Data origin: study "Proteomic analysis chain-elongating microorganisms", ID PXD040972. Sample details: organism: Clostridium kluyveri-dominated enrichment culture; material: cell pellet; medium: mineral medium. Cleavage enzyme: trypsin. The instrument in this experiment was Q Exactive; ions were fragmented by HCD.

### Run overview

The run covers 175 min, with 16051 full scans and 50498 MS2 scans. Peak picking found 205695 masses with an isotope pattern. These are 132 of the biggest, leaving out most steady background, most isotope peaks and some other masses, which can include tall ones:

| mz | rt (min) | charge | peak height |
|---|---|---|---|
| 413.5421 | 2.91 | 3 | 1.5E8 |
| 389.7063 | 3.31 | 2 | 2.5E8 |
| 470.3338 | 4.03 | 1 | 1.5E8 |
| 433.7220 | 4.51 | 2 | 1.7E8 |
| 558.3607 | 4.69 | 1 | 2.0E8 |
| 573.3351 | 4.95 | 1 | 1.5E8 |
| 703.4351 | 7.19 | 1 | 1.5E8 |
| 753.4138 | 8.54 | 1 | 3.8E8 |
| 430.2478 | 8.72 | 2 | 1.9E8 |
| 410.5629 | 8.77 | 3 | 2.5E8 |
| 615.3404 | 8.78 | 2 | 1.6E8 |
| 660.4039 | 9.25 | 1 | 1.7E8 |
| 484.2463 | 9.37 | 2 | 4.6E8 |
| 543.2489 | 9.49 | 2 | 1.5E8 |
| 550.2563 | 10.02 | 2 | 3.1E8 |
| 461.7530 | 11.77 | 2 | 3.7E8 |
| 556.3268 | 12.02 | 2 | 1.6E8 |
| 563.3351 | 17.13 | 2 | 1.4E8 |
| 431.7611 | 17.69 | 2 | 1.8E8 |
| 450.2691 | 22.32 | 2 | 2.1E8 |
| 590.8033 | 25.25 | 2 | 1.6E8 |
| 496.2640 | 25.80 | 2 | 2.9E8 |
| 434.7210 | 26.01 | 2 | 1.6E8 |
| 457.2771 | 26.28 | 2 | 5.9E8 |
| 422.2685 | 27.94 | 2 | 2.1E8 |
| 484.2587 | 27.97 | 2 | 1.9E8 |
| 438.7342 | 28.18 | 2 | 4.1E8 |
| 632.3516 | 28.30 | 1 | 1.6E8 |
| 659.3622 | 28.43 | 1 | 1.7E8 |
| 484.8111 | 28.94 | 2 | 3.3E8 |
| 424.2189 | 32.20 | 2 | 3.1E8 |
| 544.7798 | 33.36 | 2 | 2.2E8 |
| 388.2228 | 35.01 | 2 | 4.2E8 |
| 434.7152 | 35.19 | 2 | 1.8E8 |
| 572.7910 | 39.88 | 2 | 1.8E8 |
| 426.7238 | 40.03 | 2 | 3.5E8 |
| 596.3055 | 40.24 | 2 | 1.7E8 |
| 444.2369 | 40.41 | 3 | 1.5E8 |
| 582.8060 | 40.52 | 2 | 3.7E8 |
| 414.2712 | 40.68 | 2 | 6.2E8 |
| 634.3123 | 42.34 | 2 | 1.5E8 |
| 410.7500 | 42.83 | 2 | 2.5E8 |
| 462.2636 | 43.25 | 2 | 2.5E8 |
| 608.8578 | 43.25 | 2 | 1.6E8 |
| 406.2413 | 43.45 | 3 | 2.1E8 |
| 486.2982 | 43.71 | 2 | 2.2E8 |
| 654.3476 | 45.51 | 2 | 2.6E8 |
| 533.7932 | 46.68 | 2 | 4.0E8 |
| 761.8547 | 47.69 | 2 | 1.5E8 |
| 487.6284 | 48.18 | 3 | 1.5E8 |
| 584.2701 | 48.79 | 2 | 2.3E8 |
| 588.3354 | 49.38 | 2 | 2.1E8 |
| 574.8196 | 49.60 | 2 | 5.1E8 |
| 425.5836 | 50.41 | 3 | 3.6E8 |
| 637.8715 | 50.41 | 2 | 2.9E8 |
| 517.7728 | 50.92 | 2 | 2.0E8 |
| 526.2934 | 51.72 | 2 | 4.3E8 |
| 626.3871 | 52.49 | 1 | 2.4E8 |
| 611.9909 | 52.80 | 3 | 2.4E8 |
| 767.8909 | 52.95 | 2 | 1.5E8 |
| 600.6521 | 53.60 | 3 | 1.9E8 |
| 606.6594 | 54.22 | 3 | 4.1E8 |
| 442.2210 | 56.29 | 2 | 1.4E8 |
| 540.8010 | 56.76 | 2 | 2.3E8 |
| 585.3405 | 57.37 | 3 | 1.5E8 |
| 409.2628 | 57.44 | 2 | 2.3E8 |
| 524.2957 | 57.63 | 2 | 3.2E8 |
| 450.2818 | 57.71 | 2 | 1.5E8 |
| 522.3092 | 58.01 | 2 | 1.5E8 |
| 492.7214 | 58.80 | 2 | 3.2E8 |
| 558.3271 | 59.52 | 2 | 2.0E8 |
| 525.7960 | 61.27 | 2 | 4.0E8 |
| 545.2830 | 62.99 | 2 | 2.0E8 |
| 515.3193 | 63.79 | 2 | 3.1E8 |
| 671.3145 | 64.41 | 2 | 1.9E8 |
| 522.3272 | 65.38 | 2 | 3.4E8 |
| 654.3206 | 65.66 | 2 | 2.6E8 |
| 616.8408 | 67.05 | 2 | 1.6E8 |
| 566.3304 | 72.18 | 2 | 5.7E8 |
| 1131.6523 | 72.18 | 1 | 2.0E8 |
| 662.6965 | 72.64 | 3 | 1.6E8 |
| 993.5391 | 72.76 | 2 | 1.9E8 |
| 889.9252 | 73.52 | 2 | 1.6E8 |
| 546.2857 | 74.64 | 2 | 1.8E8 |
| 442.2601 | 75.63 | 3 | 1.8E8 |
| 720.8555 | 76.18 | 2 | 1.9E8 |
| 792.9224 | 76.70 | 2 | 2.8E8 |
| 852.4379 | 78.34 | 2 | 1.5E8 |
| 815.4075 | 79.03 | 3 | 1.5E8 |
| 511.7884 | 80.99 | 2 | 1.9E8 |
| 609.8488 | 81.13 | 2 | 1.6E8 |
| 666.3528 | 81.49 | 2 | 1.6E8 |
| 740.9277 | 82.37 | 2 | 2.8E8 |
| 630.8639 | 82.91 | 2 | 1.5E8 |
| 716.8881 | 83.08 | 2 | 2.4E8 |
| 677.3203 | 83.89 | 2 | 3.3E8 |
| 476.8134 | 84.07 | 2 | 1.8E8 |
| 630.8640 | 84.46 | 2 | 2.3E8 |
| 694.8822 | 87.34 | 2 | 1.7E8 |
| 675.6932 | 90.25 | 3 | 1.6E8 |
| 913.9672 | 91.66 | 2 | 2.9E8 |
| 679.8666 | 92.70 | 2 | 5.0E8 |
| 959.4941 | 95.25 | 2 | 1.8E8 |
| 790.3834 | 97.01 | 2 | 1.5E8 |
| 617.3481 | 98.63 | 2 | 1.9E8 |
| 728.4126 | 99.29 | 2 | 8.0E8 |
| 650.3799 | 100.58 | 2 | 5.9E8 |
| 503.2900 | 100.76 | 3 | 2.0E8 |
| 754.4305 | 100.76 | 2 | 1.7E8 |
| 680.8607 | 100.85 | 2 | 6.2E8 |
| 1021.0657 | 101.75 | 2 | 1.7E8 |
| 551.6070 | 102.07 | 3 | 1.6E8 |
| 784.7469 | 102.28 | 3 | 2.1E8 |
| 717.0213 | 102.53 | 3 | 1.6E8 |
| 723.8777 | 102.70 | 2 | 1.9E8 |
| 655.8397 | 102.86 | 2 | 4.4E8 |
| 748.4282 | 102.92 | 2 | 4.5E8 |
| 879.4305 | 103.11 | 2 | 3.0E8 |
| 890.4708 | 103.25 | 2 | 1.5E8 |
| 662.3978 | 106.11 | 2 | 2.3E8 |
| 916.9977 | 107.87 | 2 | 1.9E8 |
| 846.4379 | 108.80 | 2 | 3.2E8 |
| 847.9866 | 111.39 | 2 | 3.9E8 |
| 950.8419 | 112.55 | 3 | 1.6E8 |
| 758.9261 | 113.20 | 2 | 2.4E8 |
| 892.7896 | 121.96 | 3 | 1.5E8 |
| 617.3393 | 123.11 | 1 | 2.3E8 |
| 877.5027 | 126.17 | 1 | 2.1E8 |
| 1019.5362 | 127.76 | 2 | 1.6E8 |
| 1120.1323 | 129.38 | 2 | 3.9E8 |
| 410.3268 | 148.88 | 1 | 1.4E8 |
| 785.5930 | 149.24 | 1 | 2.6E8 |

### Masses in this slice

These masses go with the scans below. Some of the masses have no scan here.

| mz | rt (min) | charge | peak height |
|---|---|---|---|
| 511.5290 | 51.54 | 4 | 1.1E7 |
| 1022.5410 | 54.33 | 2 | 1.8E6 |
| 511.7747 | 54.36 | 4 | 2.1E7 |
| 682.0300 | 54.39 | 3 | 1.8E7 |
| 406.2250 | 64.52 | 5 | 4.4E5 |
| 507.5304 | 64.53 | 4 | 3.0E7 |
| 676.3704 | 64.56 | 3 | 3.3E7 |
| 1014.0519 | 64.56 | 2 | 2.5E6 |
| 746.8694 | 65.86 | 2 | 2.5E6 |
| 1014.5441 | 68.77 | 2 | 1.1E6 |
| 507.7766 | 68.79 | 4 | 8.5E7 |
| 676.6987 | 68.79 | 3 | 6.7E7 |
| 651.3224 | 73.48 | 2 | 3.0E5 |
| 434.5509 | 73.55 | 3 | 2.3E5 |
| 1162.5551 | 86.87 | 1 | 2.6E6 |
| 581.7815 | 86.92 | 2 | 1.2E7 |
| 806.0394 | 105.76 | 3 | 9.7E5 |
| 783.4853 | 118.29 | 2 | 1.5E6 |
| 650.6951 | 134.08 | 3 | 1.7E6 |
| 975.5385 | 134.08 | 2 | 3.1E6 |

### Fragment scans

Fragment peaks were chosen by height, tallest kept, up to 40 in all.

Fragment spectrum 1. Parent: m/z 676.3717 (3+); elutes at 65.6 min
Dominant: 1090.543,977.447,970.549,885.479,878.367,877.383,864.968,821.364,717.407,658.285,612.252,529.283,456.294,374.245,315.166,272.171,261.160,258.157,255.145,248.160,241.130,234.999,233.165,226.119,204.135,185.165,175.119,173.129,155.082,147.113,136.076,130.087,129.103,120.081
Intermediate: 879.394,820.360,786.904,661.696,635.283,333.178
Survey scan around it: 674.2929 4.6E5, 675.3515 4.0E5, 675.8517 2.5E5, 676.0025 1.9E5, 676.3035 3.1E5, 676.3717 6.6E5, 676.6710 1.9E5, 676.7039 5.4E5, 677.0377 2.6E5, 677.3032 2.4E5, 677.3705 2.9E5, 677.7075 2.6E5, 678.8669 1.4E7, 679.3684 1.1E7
Interpretation: TRPQMSTVRPGVFNALPR
Certainty: fairly high
Peak annotations:
* 175.119 = y1
* 272.171 = y2
* 456.294 = y4
* 717.407 = y6
* 970.549 = y9
* 885.479 = y16++
* 258.157 = b2
* 529.283 = b9++
* 255.145 = y2-NH3
* 241.130 = b2-NH3
* 120.081 = immonium F

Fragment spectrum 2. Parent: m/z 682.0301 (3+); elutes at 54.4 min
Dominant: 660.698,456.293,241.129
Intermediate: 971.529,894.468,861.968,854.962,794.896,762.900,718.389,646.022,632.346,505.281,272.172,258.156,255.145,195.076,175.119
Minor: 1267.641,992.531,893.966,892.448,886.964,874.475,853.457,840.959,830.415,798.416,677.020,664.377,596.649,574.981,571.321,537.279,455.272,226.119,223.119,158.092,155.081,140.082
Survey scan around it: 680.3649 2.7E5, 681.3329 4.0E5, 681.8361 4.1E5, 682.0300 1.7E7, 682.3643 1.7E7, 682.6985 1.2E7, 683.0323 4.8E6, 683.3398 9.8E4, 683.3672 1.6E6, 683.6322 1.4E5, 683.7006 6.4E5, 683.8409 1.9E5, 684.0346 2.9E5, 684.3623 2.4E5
Relative to scan 1, the neutral mass is about 16.98 Da heavier. Recurring here: that scan's b2, y1, y2 and y4. Shifted by that mass, divided by the ion's charge: that scan's y16++ to 893.966.
Interpretation: TRPQM(ox)STVRPGVFN(deam)ALPR
Certainty: high
Peak annotations:
* 175.119 = y1
* 272.172 = y2
* 456.293 = y4
* 571.321 = y5
* 718.389 = y6
* 874.475 = y8
* 971.529 = y9
* 664.377 = y12++
* 893.966 = y16++
* 258.156 = b2
* 537.279 = b9++
* 794.896 = b14++
* 830.415 = b15++
* 886.964 = b16++
* 158.092 = y1-NH3
* 255.145 = y2-NH3
* 861.968 = y16-CH4SO++
* 241.129 = b2-NH3
* 853.457 = b8-CH4SO
* 660.698 = p-CH4SO+++
* 155.081 = int PG
* 226.119 = int PQ
* 894.468 = y16++ isotope

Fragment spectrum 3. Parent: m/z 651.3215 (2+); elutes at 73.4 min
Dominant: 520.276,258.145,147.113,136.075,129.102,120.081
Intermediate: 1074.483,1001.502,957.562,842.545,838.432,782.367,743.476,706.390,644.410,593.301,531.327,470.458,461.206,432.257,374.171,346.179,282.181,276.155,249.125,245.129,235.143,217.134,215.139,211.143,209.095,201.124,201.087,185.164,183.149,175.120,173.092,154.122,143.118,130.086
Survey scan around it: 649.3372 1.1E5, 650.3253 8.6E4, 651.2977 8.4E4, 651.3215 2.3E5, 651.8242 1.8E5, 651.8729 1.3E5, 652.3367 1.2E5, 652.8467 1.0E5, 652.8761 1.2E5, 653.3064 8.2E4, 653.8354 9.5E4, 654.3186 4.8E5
Interpretation: KVYEFDPFEK
Certainty: high
Peak annotations:
* 147.113 = y1
* 276.155 = y2
* 1074.483 = y8
* 520.276 = b4
* 782.367 = b6
* 129.102 = y1-H2O
* 130.086 = y1-NH3
* 258.145 = y2-H2O
* 211.143 = b2-NH3
* 374.171 = int PFE
* 120.081 = immonium F
* 136.075 = immonium Y

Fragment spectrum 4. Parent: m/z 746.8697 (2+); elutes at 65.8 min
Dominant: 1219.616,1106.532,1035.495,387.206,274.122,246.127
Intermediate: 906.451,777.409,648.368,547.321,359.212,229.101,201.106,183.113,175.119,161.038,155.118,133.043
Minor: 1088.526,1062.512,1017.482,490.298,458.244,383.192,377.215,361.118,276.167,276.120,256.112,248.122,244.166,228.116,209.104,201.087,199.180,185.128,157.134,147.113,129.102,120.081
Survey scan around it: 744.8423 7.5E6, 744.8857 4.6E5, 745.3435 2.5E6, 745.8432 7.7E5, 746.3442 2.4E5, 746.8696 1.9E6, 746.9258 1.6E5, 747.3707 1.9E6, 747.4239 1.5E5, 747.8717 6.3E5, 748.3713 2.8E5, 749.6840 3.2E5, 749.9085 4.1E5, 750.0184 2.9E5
Interpretation: C(cam)LIAEEETGLTTR
Certainty: high
Peak annotations:
* 175.119 = y1
* 276.167 = y2
* 377.215 = y3
* 490.298 = y4
* 547.321 = y5
* 648.368 = y6
* 777.409 = y7
* 906.451 = y8
* 1035.495 = y9
* 1106.532 = y10
* 1219.616 = y11
* 274.122 = b2
* 387.206 = b3
* 458.244 = b4
* 1017.482 = y9-H2O
* 1088.526 = y10-H2O
* 256.112 = b2-H2O
* 133.043 = a1
* 246.127 = a2
* 359.212 = a3
* 157.134 = int IA-CO
* 185.128 = int IA
* 201.087 = int AE

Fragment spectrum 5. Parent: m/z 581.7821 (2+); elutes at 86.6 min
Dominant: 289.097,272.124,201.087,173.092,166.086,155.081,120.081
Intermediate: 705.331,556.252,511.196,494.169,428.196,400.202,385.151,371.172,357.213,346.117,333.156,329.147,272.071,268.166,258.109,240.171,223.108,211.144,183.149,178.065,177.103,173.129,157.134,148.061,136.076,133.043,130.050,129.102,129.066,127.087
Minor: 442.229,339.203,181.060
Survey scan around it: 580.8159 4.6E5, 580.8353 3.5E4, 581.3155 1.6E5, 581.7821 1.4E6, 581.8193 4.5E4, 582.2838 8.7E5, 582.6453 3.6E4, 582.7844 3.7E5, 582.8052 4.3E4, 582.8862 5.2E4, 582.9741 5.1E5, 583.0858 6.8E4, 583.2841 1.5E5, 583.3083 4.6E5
Interpretation: AEAIGPIC(cam)QGF
Certainty: high
Peak annotations:
* 166.086 = y1
* 223.108 = y2
* 511.196 = y4
* 201.087 = b2
* 272.124 = b3
* 442.229 = b5
* 333.156 = y3-H2O
* 494.169 = y4-NH3
* 173.092 = a2
* 127.087 = int GP-CO
* 155.081 = int GP
* 183.149 = int PI-CO
* 211.144 = int PI
* 268.166 = int IGP
* 289.097 = int C(cam)Q
* 339.203 = int AIGP
* 346.117 = int C(cam)QG
* 371.172 = int PIC(cam)
* 428.196 = int GPIC(cam)
* 556.252 = int PIC(cam)QG
* 120.081 = immonium F
* 133.043 = immonium C(cam)

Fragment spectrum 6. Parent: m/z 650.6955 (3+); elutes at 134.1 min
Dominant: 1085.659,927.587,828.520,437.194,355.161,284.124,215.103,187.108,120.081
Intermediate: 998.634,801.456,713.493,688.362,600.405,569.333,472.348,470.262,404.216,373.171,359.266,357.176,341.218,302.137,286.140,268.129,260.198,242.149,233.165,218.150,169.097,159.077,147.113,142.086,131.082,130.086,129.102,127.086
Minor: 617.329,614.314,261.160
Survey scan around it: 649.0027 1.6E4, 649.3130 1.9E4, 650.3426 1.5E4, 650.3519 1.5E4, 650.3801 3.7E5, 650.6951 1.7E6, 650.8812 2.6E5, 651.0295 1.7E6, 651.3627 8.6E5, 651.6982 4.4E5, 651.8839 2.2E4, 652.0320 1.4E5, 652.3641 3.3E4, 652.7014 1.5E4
Interpretation: FINSLNLFSLLANVADAK
Certainty: fairly high
Peak annotations:
* 147.113 = y1
* 218.150 = y2
* 404.216 = y4
* 617.329 = y6
* 688.362 = y7
* 801.456 = y8
* 261.160 = b2
* 129.102 = y1-H2O
* 130.086 = y1-NH3
* 233.165 = a2
* 120.081 = immonium F
Likely interfering peptide: DVSAVDLGAIVIK/2 at m/z 650.38, with b2 215.103, y2 260.198, b3 302.137, y3 359.266, b4 373.171, y4 472.348, y6 600.405, y7 713.493, y8 828.520, y9 927.587, y11 1085.659

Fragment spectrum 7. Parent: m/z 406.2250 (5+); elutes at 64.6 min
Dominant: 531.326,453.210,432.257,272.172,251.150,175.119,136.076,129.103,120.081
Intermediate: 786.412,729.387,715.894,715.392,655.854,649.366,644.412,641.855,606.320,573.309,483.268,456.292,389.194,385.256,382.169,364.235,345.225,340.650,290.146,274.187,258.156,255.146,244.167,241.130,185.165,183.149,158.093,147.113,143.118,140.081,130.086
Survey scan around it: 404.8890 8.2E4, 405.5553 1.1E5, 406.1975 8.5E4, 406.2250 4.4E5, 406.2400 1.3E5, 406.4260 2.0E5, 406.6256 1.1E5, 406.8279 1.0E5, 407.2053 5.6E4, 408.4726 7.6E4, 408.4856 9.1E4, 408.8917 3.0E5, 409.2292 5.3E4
The same neutral mass as scan 1, in a different charge state. The peaks in common include that scan's b2, y1, y2 and y4.
Interpretation: TRPQMSTVRPGVFNALPR
Certainty: high
Peak annotations:
* 175.119 = y1
* 272.172 = y2
* 385.256 = y3
* 456.292 = y4
* 258.156 = b2
* 483.268 = b4
* 606.320 = b11++
* 655.854 = b12++
* 729.387 = b13++
* 786.412 = b14++
* 158.093 = y1-NH3
* 255.146 = y2-NH3
* 241.130 = b2-NH3
* 120.081 = immonium F

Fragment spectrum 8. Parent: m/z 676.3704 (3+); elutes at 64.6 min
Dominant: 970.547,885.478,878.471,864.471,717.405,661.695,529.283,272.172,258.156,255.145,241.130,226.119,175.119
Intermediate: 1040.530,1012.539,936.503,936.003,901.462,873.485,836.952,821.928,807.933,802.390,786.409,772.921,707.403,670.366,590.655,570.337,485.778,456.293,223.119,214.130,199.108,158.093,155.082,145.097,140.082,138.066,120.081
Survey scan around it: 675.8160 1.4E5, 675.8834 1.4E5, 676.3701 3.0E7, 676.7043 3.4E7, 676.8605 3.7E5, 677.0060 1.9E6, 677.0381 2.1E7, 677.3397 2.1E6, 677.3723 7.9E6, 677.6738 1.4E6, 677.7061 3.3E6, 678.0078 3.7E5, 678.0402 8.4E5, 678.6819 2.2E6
Same neutral mass as scan 7, in a different charge state and at about the same time. Shared peaks include scan 7's b2, b14++, y1, y2 and y4.
Interpretation: TRPQMSTVRPGVFNALPR
Certainty: high
Peak annotations:
* 175.119 = y1
* 272.172 = y2
* 456.293 = y4
* 570.337 = y5
* 717.405 = y6
* 970.547 = y9
* 485.778 = y9++
* 707.403 = y13++
* 772.921 = y14++
* 836.952 = y15++
* 885.478 = y16++
* 590.655 = y16+++
* 258.156 = b2
* 802.390 = b7
* 901.462 = b8
* 529.283 = b9++
* 786.409 = b14++
* 821.928 = b15++
* 878.471 = b16++
* 158.093 = y1-NH3
* 255.145 = y2-NH3
* 241.130 = b2-NH3
* 1040.530 = b9-NH3
* 670.366 = p-H2O+++
* 155.082 = int PG
* 226.119 = int PQ
* 120.081 = immonium F

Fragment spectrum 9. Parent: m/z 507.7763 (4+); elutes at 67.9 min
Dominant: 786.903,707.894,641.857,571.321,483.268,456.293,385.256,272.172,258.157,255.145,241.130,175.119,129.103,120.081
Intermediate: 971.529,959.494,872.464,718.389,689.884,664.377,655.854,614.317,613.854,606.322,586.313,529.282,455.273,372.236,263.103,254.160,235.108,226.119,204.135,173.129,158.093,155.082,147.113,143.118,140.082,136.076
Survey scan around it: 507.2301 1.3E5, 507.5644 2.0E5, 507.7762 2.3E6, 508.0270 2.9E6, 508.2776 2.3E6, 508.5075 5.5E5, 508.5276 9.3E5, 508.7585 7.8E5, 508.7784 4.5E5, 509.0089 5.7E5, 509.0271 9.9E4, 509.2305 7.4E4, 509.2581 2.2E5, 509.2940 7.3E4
Against scan 1, this peptide measures about 0.98 Da heavier. Recurring here: scan 1's b2, b9++, y1, y2 and y4. Moved by the same mass: that scan's y6 to 718.389, y9 to 971.529.
Interpretation: TRPQMSTVRPGVFN(deam)ALPR
Certainty: high
Peak annotations:
* 175.119 = y1
* 272.172 = y2
* 385.256 = y3
* 456.293 = y4
* 571.321 = y5
* 718.389 = y6
* 971.529 = y9
* 613.854 = y11++
* 664.377 = y12++
* 707.894 = y13++
* 258.157 = b2
* 483.268 = b4
* 529.282 = b9++
* 606.322 = b11++
* 655.854 = b12++
* 786.903 = b14++
* 586.313 = b16+++
* 158.093 = y1-NH3
* 254.160 = y2-H2O
* 255.145 = y2-NH3
* 241.130 = b2-NH3
* 455.273 = a4
* 155.082 = int PG
* 226.119 = int PQ
* 235.108 = int FN(deam)-CO
* 263.103 = int FN(deam)
* 120.081 = immonium F

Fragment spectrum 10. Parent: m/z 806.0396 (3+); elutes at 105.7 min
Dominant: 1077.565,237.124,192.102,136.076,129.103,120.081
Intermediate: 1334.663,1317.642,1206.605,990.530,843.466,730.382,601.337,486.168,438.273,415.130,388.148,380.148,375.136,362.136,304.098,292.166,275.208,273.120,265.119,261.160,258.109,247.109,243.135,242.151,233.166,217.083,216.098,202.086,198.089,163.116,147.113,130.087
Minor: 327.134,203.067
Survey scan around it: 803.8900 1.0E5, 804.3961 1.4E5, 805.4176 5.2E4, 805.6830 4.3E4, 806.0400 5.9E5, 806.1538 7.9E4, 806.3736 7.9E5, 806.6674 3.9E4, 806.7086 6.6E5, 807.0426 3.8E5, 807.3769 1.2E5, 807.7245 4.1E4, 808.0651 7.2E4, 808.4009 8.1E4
Interpretation: YTDSQGMDALQESFIEYYKK
Certainty: high
Peak annotations:
* 147.113 = y1
* 275.208 = y2
* 438.273 = y3
* 601.337 = y4
* 730.382 = y5
* 843.466 = y6
* 990.530 = y7
* 1077.565 = y8
* 1206.605 = y9
* 1334.663 = y10
* 265.119 = b2
* 380.148 = b3
* 129.103 = y1-H2O
* 130.087 = y1-NH3
* 1317.642 = y10-NH3
* 247.109 = b2-H2O
* 362.136 = b3-H2O
* 237.124 = a2
* 198.089 = int SQ-H2O
* 203.067 = int DS
* 216.098 = int SQ
* 217.083 = int TD
* 233.166 = int FI-CO
* 242.151 = int LQ
* 243.135 = int IE
* 258.109 = int QE
* 261.160 = int FI
* 273.120 = int SQG
* 292.166 = int YK
* 304.098 = int GMD
* 327.134 = int YY
* 375.136 = int GMDA
* 388.148 = int DSQG
* 120.081 = immonium F
* 136.076 = immonium Y

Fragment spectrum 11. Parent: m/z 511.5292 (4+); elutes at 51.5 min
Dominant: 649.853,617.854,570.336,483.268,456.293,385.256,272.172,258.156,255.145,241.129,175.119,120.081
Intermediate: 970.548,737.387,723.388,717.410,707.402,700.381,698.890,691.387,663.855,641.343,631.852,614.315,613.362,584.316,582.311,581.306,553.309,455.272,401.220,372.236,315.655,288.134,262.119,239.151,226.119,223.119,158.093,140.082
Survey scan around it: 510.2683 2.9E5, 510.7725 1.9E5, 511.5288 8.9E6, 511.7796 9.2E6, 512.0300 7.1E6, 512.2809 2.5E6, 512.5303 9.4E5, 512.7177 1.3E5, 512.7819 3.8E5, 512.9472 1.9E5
Against scan 2, the neutral mass is about 0.98 Da lighter. Shared peaks include scan 2's b2, y1, y2 and y4. Shifted by that mass: that scan's y5 to 570.336, y6 to 717.410, y9 to 970.548.
Interpretation: TRPQM(ox)STVRPGVFNALPR
Certainty: high
Peak annotations:
* 175.119 = y1
* 272.172 = y2
* 385.256 = y3
* 456.293 = y4
* 570.336 = y5
* 717.410 = y6
* 970.548 = y9
* 613.362 = y11++
* 707.402 = y13++
* 258.156 = b2
* 483.268 = b4
* 315.655 = b5++
* 614.315 = b11++
* 663.855 = b12++
* 737.387 = b13++
* 158.093 = y1-NH3
* 255.145 = y2-NH3
* 553.309 = y5-NH3
* 700.381 = y6-NH3
* 698.890 = y13-NH3++
* 241.129 = b2-NH3
* 455.272 = a4
* 226.119 = int PQ
* 262.119 = int FN
* 401.220 = int PGVF
* 120.081 = immonium F

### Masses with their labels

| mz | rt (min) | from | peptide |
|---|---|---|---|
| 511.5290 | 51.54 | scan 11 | TRPQM(ox)STVRPGVFNALPR |
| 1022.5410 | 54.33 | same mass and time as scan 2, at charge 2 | TRPQM(ox)STVRPGVFN(deam)ALPR |
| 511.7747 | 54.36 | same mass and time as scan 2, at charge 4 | TRPQM(ox)STVRPGVFN(deam)ALPR |
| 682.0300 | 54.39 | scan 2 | TRPQM(ox)STVRPGVFN(deam)ALPR |
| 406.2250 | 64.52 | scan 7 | TRPQMSTVRPGVFNALPR |
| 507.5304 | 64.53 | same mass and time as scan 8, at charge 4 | TRPQMSTVRPGVFNALPR |
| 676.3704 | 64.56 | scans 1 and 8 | TRPQMSTVRPGVFNALPR |
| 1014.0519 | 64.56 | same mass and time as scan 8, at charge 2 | TRPQMSTVRPGVFNALPR |
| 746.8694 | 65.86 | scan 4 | C(cam)LIAEEETGLTTR |
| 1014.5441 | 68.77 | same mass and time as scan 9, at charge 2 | TRPQMSTVRPGVFN(deam)ALPR |
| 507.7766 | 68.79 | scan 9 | TRPQMSTVRPGVFN(deam)ALPR |
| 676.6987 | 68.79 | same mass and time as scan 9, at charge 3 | TRPQMSTVRPGVFN(deam)ALPR |
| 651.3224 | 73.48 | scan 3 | KVYEFDPFEK |
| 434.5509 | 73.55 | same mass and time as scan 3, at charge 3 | KVYEFDPFEK |
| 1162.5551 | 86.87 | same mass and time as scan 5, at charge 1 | AEAIGPIC(cam)QGF |
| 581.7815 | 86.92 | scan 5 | AEAIGPIC(cam)QGF |
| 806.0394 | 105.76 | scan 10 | YTDSQGMDALQESFIEYYKK |
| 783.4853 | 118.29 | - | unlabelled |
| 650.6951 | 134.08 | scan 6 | FINSLNLFSLLANVADAK |
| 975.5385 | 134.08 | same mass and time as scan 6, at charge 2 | FINSLNLFSLLANVADAK |